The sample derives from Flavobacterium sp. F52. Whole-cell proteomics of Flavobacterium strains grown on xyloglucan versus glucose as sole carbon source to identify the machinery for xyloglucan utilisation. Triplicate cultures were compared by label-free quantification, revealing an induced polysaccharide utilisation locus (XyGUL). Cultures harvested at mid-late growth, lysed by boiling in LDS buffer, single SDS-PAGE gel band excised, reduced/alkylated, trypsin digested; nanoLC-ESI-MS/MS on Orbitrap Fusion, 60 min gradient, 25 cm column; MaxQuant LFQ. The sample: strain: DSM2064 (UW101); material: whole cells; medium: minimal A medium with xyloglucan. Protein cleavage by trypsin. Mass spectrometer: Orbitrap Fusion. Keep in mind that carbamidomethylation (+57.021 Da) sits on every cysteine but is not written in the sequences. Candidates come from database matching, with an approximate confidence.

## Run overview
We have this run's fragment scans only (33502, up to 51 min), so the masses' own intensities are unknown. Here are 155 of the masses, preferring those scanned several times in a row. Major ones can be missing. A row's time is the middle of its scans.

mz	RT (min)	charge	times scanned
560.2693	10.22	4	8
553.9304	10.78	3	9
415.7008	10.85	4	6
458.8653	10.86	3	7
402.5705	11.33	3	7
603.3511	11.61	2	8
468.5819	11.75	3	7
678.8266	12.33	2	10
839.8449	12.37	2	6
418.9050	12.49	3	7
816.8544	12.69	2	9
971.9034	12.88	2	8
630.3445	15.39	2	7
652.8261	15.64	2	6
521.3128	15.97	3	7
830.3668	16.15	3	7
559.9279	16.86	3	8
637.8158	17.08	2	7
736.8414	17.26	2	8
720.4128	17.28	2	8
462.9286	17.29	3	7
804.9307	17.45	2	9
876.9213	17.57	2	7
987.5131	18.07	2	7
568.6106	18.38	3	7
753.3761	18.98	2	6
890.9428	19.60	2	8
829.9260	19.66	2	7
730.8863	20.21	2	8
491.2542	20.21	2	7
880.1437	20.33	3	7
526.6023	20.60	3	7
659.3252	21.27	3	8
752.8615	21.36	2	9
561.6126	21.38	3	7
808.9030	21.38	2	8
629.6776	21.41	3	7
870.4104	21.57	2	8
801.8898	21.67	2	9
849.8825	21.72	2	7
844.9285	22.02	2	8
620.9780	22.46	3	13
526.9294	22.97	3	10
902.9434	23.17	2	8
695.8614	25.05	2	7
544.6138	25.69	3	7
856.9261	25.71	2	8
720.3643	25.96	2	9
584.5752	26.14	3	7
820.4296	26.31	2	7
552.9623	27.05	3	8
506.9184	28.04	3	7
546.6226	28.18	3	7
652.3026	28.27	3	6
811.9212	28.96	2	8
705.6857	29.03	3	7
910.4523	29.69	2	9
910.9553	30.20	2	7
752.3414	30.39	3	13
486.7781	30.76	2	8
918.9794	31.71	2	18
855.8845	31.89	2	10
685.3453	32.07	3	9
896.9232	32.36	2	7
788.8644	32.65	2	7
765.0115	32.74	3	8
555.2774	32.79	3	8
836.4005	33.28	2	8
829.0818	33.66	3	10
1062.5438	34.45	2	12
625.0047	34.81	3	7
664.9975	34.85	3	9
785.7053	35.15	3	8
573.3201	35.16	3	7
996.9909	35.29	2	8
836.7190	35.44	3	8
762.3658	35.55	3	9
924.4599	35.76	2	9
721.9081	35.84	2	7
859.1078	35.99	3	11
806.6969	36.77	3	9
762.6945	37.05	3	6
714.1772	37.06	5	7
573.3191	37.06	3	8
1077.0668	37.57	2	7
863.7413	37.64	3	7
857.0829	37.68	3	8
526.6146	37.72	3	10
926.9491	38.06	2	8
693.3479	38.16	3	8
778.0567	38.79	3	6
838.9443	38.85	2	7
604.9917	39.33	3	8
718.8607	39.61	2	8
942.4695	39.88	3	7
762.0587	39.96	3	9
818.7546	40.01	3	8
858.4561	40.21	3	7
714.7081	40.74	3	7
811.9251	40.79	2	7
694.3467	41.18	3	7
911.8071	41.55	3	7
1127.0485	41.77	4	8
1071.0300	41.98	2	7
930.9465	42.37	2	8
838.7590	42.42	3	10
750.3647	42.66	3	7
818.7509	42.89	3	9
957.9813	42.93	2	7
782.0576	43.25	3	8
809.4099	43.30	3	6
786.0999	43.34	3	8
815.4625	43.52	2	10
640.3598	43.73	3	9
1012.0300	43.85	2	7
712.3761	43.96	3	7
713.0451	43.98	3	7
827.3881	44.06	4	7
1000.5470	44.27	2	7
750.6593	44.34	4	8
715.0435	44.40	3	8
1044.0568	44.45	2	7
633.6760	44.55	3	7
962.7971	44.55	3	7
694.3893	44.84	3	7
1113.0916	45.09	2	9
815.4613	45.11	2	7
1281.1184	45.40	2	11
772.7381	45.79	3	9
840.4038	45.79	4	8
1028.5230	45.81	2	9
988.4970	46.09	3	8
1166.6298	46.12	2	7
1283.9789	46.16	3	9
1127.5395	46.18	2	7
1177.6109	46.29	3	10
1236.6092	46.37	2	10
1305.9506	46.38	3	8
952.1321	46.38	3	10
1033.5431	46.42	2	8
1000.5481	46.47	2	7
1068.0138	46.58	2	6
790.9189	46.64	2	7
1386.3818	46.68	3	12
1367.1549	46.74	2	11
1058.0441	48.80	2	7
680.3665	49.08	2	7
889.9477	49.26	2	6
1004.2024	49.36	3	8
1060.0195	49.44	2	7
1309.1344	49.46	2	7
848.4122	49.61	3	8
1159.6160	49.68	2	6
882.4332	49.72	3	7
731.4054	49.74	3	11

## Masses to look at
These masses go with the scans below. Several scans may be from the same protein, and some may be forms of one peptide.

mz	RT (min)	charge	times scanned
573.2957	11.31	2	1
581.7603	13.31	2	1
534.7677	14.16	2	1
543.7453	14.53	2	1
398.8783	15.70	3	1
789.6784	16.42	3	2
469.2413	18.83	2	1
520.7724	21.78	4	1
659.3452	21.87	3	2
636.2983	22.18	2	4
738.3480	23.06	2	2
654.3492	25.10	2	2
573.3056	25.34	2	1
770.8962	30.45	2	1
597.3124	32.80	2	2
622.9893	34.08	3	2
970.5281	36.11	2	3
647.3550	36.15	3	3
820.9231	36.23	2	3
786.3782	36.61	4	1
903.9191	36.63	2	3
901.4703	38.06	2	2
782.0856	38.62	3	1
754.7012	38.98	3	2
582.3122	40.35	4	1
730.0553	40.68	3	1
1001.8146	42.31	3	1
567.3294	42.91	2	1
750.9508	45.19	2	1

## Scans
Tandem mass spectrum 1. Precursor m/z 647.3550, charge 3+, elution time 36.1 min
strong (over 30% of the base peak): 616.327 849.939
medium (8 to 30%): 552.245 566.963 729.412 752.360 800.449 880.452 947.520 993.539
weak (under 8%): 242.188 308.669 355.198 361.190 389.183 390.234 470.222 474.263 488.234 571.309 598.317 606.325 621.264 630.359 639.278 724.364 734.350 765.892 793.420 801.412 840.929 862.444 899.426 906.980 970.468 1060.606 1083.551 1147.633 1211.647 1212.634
Ions assigned:
y3 390.23
y5 616.33
y5²⁺ 308.67
y6 729.41
y7 800.45
y8 947.52
y8²⁺ 474.26
y9 1060.61
y10 1147.63
y13²⁺ 765.89
y14²⁺ 801.41
y15²⁺ 849.94
y15³⁺ 566.96
b2 242.19
b6 630.36
b7 793.42
b8 880.45
b9 993.54
b11 1211.65
b11²⁺ 606.33
y5-H2O 598.32
y15-H2O²⁺ 840.93
b8-H2O 862.44
PEK internal 355.20
PAGY internal 389.18
PEKD internal 470.22
PAGYY internal 552.25
PAGYYS internal 639.28
Plausible peptides:
- KIPAGYYSLFAIPEKDK (prob. 99%)

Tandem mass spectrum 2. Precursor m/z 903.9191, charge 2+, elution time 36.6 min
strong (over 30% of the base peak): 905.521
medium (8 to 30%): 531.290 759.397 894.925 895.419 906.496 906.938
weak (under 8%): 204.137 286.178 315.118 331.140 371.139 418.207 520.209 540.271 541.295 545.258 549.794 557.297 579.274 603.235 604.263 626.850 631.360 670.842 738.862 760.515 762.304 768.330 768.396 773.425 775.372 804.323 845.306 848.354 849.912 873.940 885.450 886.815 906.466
Ions assigned:
y3 418.21
y4 531.29
y6 759.40
y13²⁺ 738.86
b3 331.14
b4-NH3 371.14
b6-NH3 603.24
parent-H2O²⁺ 894.93
parent-NH3²⁺ 895.42
Plausible peptides:
- QMAGMTAEDLEVLNER (prob. 90%)

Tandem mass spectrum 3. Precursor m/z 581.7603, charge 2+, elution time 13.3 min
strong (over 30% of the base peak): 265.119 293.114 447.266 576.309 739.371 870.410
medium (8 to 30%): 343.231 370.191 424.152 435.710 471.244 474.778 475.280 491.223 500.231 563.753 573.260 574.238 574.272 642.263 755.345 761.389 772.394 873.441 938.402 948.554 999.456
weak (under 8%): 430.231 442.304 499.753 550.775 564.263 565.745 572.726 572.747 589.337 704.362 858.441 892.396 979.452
Ions assigned:
y4 447.27
y5 576.31
y6 739.37
y6²⁺ 370.19
y7 870.41
y7²⁺ 435.71
y8 999.46
y8²⁺ 500.23
b2 293.11
b3 424.15
y8-H2O²⁺ 491.22
a2 265.12
Plausible peptides:
- YEMYEGSKR (prob. 99%)
Source protein: N6-adenine-specific DNA methylase (SAMN02927916_1435, A0ABY0LHX8, Flavobacterium anhuiense)

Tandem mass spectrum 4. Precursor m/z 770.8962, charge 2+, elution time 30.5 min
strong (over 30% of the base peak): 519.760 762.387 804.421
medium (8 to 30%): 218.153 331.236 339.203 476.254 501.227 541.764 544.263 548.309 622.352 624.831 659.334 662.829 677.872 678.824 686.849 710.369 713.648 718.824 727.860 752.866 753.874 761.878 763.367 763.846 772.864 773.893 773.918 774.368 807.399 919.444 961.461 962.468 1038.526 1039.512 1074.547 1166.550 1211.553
Ions assigned:
y2 218.15
y3 331.24
y5 622.35
b4 544.26
b6 804.42
b7 919.44
b8²⁺ 541.76
parent-NH3²⁺ 762.39
YQIA internal 476.25
Plausible peptides:
- RMQQLFDYQIAK (prob. 99%)

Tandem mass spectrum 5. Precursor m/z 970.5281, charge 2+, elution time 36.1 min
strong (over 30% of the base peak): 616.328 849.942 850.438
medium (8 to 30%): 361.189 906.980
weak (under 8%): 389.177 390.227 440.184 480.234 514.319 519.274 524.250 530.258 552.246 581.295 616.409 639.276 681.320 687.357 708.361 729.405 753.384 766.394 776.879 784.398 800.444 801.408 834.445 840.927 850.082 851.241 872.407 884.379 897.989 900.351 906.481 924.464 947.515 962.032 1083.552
Same neutral mass as scan 1, at another charge and at about the same time. Recurring here: that scan's y3, y5, y6, y7, y8, y14²⁺ and y15²⁺.
Ions assigned:
y3 390.23
y4 519.27
y5 616.33
y6 729.41
y7 800.44
y8 947.52
y14²⁺ 801.41
y15²⁺ 849.94
y16²⁺ 906.48
y15-H2O²⁺ 840.93
parent-NH3²⁺ 962.03
PAGY internal 389.18
PAGYY internal 552.25
PAGYYS internal 639.28
y15²⁺ M+1 850.44
Plausible peptides:
- KIPAGYYSLFAIPEKDK (prob. 99%)

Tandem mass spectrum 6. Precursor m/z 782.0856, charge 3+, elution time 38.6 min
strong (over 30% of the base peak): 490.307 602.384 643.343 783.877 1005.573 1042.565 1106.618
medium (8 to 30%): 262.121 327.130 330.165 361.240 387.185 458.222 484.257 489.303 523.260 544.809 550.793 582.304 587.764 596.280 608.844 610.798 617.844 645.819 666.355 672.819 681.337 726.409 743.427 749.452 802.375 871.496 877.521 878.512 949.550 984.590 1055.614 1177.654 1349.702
Ions assigned:
y7 743.43
y8 871.50
y9 984.59
y10 1055.61
b2 262.12
y7-NH3 726.41
Plausible peptides:
- NFPNGHPQVAQVAIQQGLNLAK (prob. 60%)
Further peaks fit a co-eluting peptide: TIDGATGAQFLQTLK (2+, m/z 782.42): b3 330.17, y3 361.24, b4 387.19, b5 458.22, y4 489.30, y5 602.38, y6 749.45, y9 1005.57, y10 1106.62, y11 1177.65, y13 1349.70

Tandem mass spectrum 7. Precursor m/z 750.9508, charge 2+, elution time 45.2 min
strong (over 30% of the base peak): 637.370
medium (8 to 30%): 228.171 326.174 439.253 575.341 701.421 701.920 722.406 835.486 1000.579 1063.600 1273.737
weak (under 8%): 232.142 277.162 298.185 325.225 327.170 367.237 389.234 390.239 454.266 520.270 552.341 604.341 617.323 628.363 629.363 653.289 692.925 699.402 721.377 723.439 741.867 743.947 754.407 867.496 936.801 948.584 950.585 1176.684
Ions assigned:
y3 389.23
y5 575.34
y6 722.41
y7 835.49
y8 948.58
y9 1063.60
y10 1176.68
y11 1273.74
y11²⁺ 637.37
y12²⁺ 701.42
b2 228.17
b3 325.23
y11-H2O²⁺ 628.36
PIDL internal 439.25
KPID internal 454.27
PIDLI internal 552.34
PIDLIF internal 699.40
y12²⁺ M+1 701.92
Plausible peptides:
- VKPIDLIFSVLEK (prob. 99%)

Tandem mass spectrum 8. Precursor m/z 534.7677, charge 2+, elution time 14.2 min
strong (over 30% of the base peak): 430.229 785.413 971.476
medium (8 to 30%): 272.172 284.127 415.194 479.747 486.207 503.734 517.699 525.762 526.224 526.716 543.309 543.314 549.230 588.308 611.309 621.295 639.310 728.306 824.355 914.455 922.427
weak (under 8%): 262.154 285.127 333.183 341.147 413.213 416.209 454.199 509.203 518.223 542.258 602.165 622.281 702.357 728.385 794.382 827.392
Ions assigned: none made
Plausible peptides: no confident match

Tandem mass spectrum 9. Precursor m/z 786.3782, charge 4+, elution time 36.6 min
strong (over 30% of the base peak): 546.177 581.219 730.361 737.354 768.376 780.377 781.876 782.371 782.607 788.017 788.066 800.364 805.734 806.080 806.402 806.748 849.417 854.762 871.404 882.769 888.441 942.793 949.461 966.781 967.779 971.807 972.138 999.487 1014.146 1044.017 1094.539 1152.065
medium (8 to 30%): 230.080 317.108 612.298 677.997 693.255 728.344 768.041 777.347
Ions assigned:
y18²⁺ 1044.02
y19²⁺ 1094.54
y20³⁺ 768.04
y21³⁺ 805.73
y22³⁺ 854.76
y23³⁺ 888.44
y24³⁺ 942.79
y25³⁺ 971.81
b2 230.08
b3 317.11
b5 581.22
y8-H2O 999.49
b14-H2O²⁺ 777.35
parent-H2O⁴⁺ 781.88
y25³⁺ M+1 972.14
Plausible peptides:
- NDSYTFLNTGSPHHVQIVDDLEHYNVK (prob. 90%)

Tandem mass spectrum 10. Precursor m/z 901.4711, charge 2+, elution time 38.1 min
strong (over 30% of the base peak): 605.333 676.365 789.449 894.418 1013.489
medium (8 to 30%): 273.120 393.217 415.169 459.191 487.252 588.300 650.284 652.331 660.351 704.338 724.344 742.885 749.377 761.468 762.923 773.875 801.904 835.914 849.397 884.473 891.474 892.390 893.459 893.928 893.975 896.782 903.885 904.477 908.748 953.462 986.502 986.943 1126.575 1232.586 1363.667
Ions assigned:
y5 652.33
y8 1013.49
y9 1126.58
y13²⁺ 801.90
b5 605.33
b6 676.37
b7 789.45
y4-H2O 487.25
b5-NH3 588.30
Plausible peptides:
- AKYELALPTYFETQK (prob. 90%)

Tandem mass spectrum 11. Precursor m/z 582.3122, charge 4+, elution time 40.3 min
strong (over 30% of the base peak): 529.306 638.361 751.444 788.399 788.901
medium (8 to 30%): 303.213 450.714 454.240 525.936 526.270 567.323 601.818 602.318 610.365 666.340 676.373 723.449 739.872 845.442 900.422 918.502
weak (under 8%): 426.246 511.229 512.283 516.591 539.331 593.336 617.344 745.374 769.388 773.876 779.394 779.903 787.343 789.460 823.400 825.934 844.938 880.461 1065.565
Ions assigned:
y2 303.21
y4 529.31
y5 676.37
y6 789.46
y7 918.50
y8 1065.57
y9²⁺ 601.82
y10²⁺ 666.34
y11²⁺ 739.87
y12²⁺ 788.40
y12³⁺ 525.94
y13²⁺ 844.94
y14²⁺ 880.46
b4 454.24
b5 567.32
b6 638.36
b7 751.44
b13²⁺ 769.39
b14²⁺ 825.93
y4-NH3 512.28
y12-H2O²⁺ 779.39
a4 426.25
a5 539.33
a6 610.37
a7 723.45
PFEH internal 511.23
PFEHFE internal 787.34
y12³⁺ M+1 526.27
y12-H2O²⁺ M+1 779.90
y12²⁺ M+1 788.90
y13²⁺ M+1 845.44
Plausible peptides:
- RPEALALPFEHFELFPEKR (prob. 99%)
Source protein: Acyl-ACP thioesterase (SAMN02927916_2504, A0ABY0LRP2, Flavobacterium anhuiense)

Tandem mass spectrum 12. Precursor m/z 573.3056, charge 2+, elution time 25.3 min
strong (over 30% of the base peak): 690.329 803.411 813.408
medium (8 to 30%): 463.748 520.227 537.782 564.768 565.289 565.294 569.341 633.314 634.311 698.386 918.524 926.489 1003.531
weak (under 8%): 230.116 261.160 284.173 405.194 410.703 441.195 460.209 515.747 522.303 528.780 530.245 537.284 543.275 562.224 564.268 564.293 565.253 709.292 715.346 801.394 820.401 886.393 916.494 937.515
Ions assigned:
y3 405.19
y4 520.23
y5 633.31
y6 690.33
y7 803.41
y8 916.49
y9 1003.53
y10²⁺ 537.78
b3 230.12
y10-H2O²⁺ 528.78
parent-H2O²⁺ 564.29
Plausible peptides:
- AASIIGIDEEK (prob. 99%)
Further peaks fit a co-eluting peptide: AFLDETLAHK (2+, m/z 572.80): y2 284.17, y5 569.34, y6 698.39, y7 813.41, y8 926.49

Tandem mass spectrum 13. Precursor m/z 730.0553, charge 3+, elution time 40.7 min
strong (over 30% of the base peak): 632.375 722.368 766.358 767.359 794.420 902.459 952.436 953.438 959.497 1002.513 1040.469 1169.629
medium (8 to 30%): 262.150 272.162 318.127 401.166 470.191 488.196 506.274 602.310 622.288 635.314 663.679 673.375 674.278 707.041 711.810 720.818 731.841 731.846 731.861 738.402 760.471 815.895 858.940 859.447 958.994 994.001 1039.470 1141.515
Ions assigned:
y5 632.38
y6 760.47
y13²⁺ 794.42
y14²⁺ 858.94
y15²⁺ 902.46
y16²⁺ 958.99
y17²⁺ 1002.51
b3 272.16
y17-NH3²⁺ 994.00
y14²⁺ M+1 859.45
y16²⁺ M+1 959.50
Plausible peptides:
- ALSISENEIENEVKPFIQK (prob. 90%)
Further peaks fit a co-eluting peptide: TDTTSWMEMISR (2+, m/z 729.32): y2 262.15, b3 318.13, y4 506.27, y5 635.31, y6 766.36, y7 952.44, y8 1039.47

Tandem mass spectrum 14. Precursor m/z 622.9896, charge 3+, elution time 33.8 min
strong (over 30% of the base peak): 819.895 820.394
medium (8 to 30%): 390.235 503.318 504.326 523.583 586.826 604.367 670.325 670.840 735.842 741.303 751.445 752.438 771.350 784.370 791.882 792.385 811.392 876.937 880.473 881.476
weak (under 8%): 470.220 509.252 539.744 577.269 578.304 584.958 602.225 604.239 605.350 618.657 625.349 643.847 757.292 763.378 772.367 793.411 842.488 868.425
Ions assigned: none made
Plausible peptides: unassigned
Part of the spectrum fits: LIGGGEEDTIEFTIDKK (3+, m/z 622.32): y3 390.24, y4 503.32, y5 604.37, b8 771.35, y7 880.47

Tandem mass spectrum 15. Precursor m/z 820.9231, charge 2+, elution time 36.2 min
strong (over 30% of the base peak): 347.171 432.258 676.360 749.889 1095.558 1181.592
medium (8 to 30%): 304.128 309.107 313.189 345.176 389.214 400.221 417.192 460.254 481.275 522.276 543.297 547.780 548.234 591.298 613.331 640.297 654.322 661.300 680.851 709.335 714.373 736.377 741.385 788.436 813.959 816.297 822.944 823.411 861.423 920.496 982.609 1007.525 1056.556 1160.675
Ions assigned:
y5 613.33
y8 920.50
y9 1007.53
y10²⁺ 547.78
y11 1181.59
y11²⁺ 591.30
y13²⁺ 676.36
y14²⁺ 749.89
b4 347.17
b5 460.25
y14-NH3²⁺ 741.39
a5 432.26
GISS internal 345.18
AFGI internal 389.21
Plausible peptides:
- AAFGISSSAVHATFFK (prob. 99%)
Source protein: Urease-associated protein (BB050_00180, A0AAC9GHQ2, Flavobacterium anhuiense)

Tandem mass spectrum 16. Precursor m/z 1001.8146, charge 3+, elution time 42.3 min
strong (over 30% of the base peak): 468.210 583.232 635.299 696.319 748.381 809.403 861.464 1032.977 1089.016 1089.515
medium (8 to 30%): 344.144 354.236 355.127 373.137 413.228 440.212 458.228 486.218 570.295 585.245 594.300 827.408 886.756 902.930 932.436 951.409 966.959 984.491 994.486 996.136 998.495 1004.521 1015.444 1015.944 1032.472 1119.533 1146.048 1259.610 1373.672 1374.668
Ions assigned:
y6 635.30
y7 748.38
y8 861.46
y19²⁺ 966.96
y20²⁺ 1032.47
y21²⁺ 1089.02
y24²⁺ 1259.61
y26²⁺ 1373.67
b3 373.14
b4 486.22
b7 827.41
b19²⁺ 1015.44
b3-H2O 355.13
b4-H2O 468.21
b5-H2O 583.23
b6-H2O 696.32
b7-H2O 809.40
b21-H2O²⁺ 1119.53
a4 458.23
parent-NH3³⁺ 996.14
DID internal 344.14
b19²⁺ M+1 1015.94
y20²⁺ M+1 1032.98
y21²⁺ M+1 1089.52
Plausible peptides:
- EQDIDLIIMGSHGSSGMEELLIGSNTEK (prob. 90%)

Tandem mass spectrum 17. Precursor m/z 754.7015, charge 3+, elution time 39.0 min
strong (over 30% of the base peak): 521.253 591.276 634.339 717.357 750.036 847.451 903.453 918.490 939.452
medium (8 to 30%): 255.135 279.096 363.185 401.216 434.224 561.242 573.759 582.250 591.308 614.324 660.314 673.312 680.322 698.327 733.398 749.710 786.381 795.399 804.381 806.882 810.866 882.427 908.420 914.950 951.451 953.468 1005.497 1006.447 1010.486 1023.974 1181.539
Ions assigned:
y3 363.19
y4 434.22
y5 521.25
y6 634.34
y7 733.40
y8 847.45
y9 918.49
y12²⁺ 680.32
b6 717.36
b7 804.38
b8 903.45
b10 1181.54
b10²⁺ 591.28
b16²⁺ 914.95
b7-H2O 786.38
YD internal 279.10
Plausible peptides:
- KPDFQTSVYDYANVLSASEK (prob. 99%)

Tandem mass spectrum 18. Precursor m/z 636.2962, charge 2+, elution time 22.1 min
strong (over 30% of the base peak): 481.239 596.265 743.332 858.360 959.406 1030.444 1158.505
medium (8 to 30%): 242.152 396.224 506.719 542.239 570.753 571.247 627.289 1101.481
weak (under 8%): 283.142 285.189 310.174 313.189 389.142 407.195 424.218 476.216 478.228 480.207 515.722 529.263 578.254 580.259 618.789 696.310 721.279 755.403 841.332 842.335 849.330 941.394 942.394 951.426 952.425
Ions assigned:
y2 310.17
y3 424.22
y4 481.24
y5 596.27
y6 743.33
y7 858.36
y8 959.41
y8²⁺ 480.21
y9 1030.44
y9²⁺ 515.72
y10 1101.48
y11 1158.51
b3 242.15
b4 313.19
b6 529.26
y3-NH3 407.20
y5-H2O 578.25
y7-NH3 841.33
y8-H2O 941.39
y9-H2O²⁺ 506.72
y10-H2O²⁺ 542.24
y11-H2O²⁺ 570.75
y11-NH3²⁺ 571.25
b5-H2O 396.22
a4 285.19
parent-H2O²⁺ 627.29
Plausible peptides:
- IGAATDFDGNYK (prob. 99%)

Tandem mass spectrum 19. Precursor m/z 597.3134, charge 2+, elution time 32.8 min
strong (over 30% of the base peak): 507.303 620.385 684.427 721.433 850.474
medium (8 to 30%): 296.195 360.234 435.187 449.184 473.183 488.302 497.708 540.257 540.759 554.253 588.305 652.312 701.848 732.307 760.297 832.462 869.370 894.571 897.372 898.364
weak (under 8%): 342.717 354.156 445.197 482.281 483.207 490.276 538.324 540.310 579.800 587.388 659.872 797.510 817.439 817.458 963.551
Ions assigned:
y3 360.23
y4 507.30
y5 620.39
y6 721.43
y7 850.47
y8 963.55
y8²⁺ 482.28
b4 473.18
y4-NH3 490.28
y7-H2O 832.46
parent-H2O²⁺ 588.31
Plausible peptides:
- DDLETIFGKR (prob. 99%)

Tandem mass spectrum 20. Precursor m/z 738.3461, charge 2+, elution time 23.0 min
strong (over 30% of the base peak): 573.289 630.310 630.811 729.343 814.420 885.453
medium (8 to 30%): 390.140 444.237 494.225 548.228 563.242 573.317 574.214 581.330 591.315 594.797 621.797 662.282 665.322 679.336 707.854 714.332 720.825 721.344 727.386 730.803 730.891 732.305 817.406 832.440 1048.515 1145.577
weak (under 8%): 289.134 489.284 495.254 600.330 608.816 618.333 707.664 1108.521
Ions assigned:
y5 727.39
y6 814.42
y7 885.45
y8 1048.52
y9 1145.58
y9²⁺ 573.29
y10²⁺ 630.31
b6 662.28
y10-NH3²⁺ 621.80
y11-NH3²⁺ 665.32
b5-NH3 574.21
parent-H2O²⁺ 729.34
y10²⁺ M+1 630.81
Plausible peptides:
- ESNPYASFYNKR (prob. 99%)
Source protein: Protein involved in gliding motility SprD (SAMN02927916_0929, A0ABY0LC92, Flavobacterium anhuiense)

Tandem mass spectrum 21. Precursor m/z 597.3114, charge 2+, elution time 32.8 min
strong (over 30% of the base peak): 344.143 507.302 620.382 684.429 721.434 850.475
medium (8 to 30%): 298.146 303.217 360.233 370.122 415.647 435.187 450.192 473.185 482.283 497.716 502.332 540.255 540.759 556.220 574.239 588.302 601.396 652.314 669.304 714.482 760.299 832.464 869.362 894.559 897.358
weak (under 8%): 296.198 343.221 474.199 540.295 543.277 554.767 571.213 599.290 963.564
Same precursor as scan 19 and at about the same time. Recurring here: that scan's b4, y3, y4, y5, y6, y7, y8 and y8²⁺.
Ions assigned:
y2 303.22
y3 360.23
y4 507.30
y5 620.38
y6 721.43
y7 850.48
y8 963.56
y8²⁺ 482.28
b3 344.14
b4 473.19
b5 574.24
y7-H2O 832.46
b5-H2O 556.22
b6-H2O 669.30
parent-H2O²⁺ 588.30
Plausible peptides:
- DDLETIFGKR (prob. 99%)

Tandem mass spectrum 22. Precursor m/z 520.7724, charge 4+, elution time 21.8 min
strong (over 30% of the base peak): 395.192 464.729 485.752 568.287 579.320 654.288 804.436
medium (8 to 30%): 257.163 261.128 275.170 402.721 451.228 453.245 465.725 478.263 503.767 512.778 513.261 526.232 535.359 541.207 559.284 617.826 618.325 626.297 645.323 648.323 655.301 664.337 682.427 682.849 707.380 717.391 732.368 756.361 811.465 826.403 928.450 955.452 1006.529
Ions assigned:
y3 451.23
y4 579.32
y5 707.38
y6 804.44
y6²⁺ 402.72
y7²⁺ 453.25
y8 1006.53
y8²⁺ 503.77
y9²⁺ 568.29
y10²⁺ 617.83
b5 618.33
b6 717.39
y9-H2O²⁺ 559.28
Plausible peptides:
- TQKPYVEVETTPQKFER (prob. 99%)

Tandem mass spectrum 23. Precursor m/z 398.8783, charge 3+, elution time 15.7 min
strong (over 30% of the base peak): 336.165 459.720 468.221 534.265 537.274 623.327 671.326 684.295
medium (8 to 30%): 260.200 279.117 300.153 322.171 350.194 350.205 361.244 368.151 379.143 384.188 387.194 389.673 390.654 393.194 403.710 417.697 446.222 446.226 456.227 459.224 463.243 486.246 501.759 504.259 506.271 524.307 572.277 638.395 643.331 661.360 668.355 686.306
Ions assigned:
y2 260.20
y3 361.24
y4 524.31
y5 661.36
b3 387.19
b4 534.27
b5 671.33
b5²⁺ 336.17
b6²⁺ 417.70
b7²⁺ 468.22
a4 506.27
a5 643.33
Plausible peptides:
- TREFHYTIK (prob. 99%)
Source protein: N6-adenine-specific DNA methylase (SAMN02927916_1435, A0ABY0LHX8, Flavobacterium anhuiense)

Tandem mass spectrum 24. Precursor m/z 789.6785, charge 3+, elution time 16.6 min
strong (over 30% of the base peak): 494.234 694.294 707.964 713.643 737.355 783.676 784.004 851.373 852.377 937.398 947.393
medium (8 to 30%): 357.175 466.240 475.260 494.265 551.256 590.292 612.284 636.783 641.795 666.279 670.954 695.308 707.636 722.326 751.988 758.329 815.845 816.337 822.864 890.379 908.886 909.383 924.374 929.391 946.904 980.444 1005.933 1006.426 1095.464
Ions assigned: none made
Plausible peptides: unassigned

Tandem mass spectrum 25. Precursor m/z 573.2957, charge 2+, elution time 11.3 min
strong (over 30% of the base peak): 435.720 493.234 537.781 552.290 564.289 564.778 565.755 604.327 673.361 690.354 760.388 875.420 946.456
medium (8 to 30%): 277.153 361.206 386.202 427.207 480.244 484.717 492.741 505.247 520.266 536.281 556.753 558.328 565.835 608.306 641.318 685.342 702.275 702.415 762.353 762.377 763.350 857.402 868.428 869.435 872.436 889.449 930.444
Ions assigned:
y5 558.33
y6 673.36
y7 760.39
y8 875.42
y9 946.46
y10²⁺ 537.78
b4 386.20
y8-H2O 857.40
parent-H2O²⁺ 564.29
parent-NH3²⁺ 564.78
Plausible peptides:
- AKADSDALQAR (prob. 99%)
Source protein: Protein involved in gliding motility SprD (SAMN02927916_0929, A0ABY0LC92, Flavobacterium anhuiense)

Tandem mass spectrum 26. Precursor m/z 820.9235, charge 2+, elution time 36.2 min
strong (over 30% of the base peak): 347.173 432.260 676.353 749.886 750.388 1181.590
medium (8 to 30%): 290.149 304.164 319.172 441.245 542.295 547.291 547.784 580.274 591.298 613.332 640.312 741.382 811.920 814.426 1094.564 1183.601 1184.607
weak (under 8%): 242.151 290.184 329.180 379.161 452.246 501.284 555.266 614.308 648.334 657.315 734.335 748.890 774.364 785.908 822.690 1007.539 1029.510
The same precursor as scan 15 and at about the same time. The peaks in common include that scan's b4, y5, y9, y10²⁺, y11, y11²⁺, y13²⁺ and y14²⁺.
Ions assigned:
y3 441.25
y4 542.30
y5 613.33
y6 750.39
y9 1007.54
y10 1094.56
y10²⁺ 547.78
y11 1181.59
y11²⁺ 591.30
y13²⁺ 676.35
y14²⁺ 749.89
b3 290.15
b4 347.17
b6 547.29
y14-NH3²⁺ 741.38
parent-H2O²⁺ 811.92
Plausible peptides:
- AAFGISSSAVHATFFK (prob. 99%)
Source protein: Urease-associated protein (BB050_00180, A0AAC9GHQ2, Flavobacterium anhuiense)

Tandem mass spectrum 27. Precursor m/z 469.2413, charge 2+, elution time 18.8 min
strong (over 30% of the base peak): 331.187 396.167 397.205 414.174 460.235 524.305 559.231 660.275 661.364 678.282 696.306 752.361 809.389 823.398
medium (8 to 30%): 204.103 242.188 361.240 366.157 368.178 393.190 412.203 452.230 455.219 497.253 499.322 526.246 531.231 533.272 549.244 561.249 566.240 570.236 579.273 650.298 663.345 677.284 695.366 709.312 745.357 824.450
Compared with scan 23, the neutral mass is about 257.15 Da lighter. Shared peaks include that scan's y3, y4 and y5. Moved by the same mass: that scan's b5 to 414.17 (b3 here).
Ions assigned:
y3 361.24
y4 524.31
y5 661.36
y5²⁺ 331.19
b3 414.17
b5 678.28
b3-H2O 396.17
b4-H2O 559.23
b5-H2O 660.28
parent-H2O²⁺ 460.24
FHYT internal 549.24
Plausible peptides:
- EFHYTIK (prob. 95%)
Source protein: N6-adenine-specific DNA methylase (SAMN02927916_1435, A0ABY0LHX8, Flavobacterium anhuiense)

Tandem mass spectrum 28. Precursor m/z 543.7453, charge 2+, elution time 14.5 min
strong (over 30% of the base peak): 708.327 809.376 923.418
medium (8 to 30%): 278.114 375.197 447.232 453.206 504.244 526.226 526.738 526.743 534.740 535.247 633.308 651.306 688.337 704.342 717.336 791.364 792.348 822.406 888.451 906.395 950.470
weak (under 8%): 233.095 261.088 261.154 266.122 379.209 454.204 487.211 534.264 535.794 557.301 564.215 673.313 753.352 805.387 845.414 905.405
Ions assigned:
y2 261.15
y3 375.20
y4 504.24
y5 651.31
y6 708.33
y7 809.38
y8 923.42
b2 278.11
y4-NH3 487.21
y7-H2O 791.36
y7-NH3 792.35
y8-H2O 905.41
y8-NH3 906.40
y8-H2O²⁺ 453.21
b2-NH3 261.09
parent-H2O²⁺ 534.74
parent-H2O²⁺ M+1 535.25
Plausible peptides:
- YNTGFENNK (prob. 99%)
Further peaks fit a co-eluting peptide: HQIFDGTNR (2+, m/z 544.26): b2 266.12, b3 379.21, y4 447.23, y7 822.41, y8 950.47

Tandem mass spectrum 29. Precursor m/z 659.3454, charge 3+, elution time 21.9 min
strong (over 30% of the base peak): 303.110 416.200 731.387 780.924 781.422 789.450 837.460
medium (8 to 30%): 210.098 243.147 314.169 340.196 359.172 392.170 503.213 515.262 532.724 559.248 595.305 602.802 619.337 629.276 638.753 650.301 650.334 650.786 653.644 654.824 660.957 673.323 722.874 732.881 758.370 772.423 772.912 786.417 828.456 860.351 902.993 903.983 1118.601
Ions assigned:
y6 619.34
y8 789.45
y11 1118.60
y14²⁺ 731.39
y15²⁺ 780.92
y16²⁺ 837.46
y17²⁺ 902.99
b3 303.11
b4 416.20
b5 515.26
y8-NH3 772.42
y14-NH3²⁺ 722.87
y16-H2O²⁺ 828.46
NKP internal 340.20
NML internal 359.17
y15²⁺ M+1 781.42
Plausible peptides:
- GNMLVTNKPTMGITADGKK (prob. 90%)
Source protein: Lipoprotein (BB050_01359, A0AAC9CZ52, Flavobacterium anhuiense)

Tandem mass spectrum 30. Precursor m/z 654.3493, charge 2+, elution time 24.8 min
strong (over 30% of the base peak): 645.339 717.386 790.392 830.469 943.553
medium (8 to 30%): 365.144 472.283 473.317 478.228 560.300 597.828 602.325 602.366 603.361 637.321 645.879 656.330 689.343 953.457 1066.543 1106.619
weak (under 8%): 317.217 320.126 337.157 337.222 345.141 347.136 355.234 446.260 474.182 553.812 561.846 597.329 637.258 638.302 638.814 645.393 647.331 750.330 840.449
Ions assigned:
y3 317.22
y4 446.26
y5 560.30
y6 689.34
y7 790.39
y8 953.46
y9 1066.54
b3 355.23
b3-H2O 337.22
b5-NH3 602.33
parent-H2O²⁺ 645.34
TEN internal 345.14
TENE internal 474.18
Plausible peptides:
- QILYTENEIGK (prob. 90%)

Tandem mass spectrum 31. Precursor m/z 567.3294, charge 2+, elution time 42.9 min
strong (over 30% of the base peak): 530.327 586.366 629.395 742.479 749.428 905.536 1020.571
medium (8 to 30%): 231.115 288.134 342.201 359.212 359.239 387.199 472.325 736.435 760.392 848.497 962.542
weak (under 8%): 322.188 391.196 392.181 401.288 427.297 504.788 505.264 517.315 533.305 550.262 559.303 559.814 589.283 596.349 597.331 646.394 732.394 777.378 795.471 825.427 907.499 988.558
Ions assigned:
y3 401.29
y4 530.33
y5 629.40
y6 742.48
y7 905.54
y8 1020.57
b3 392.18
b4 505.26
LVE internal 342.20
Plausible peptides:
- IDYLVELLR (prob. 99%)

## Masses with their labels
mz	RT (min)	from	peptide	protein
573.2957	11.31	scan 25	AKADSDALQAR	Protein involved in gliding motility SprD (A0ABY0LC92)
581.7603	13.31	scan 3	YEMYEGSKR	N6-adenine-specific DNA methylase (A0ABY0LHX8)
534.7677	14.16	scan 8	unknown	-
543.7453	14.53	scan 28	YNTGFENNK	-
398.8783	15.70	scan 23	TREFHYTIK	N6-adenine-specific DNA methylase (A0ABY0LHX8)
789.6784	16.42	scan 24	unknown	-
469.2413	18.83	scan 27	EFHYTIK	N6-adenine-specific DNA methylase (A0ABY0LHX8)
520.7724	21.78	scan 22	TQKPYVEVETTPQKFER	-
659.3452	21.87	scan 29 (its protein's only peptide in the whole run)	GNMLVTNKPTMGITADGKK	Lipoprotein (A0AAC9CZ52) (rests on one peptide)
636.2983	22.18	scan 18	IGAATDFDGNYK	-
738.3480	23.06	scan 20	ESNPYASFYNKR	Protein involved in gliding motility SprD (A0ABY0LC92)
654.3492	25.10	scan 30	QILYTENEIGK	-
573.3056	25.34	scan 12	AASIIGIDEEK	-
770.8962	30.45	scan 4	RMQQLFDYQIAK	-
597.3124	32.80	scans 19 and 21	DDLETIFGKR	-
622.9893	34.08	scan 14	unknown	-
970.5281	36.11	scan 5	KIPAGYYSLFAIPEKDK	-
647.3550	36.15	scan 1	KIPAGYYSLFAIPEKDK	-
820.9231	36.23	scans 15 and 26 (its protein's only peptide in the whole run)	AAFGISSSAVHATFFK	Urease-associated protein (A0AAC9GHQ2) (rests on one peptide)
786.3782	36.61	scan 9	NDSYTFLNTGSPHHVQIVDDLEHYNVK	-
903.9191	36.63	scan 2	QMAGMTAEDLEVLNER	-
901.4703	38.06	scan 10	AKYELALPTYFETQK	-
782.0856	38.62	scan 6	NFPNGHPQVAQVAIQQGLNLAK (uncertain)	-
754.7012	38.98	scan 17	KPDFQTSVYDYANVLSASEK	-
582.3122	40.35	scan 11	RPEALALPFEHFELFPEKR	Acyl-ACP thioesterase (A0ABY0LRP2)
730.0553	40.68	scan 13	ALSISENEIENEVKPFIQK	-
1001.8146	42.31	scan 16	EQDIDLIIMGSHGSSGMEELLIGSNTEK	-
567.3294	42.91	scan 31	IDYLVELLR	-
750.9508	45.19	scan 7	VKPIDLIFSVLEK	-

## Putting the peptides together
- Scans 3, 23 and 27: 3 peptides of N6-adenine-specific DNA methylase (SAMN02927916_1435, A0ABY0LHX8, Flavobacterium anhuiense). These scans cover residues 250-258 and 372-380 of its 385 residues.
- Scans 20 and 25: 2 peptides of Protein involved in gliding motility SprD (SAMN02927916_0929, A0ABY0LC92, Flavobacterium anhuiense). These scans cover residues 55-66 and 659-669 of its 1579 residues.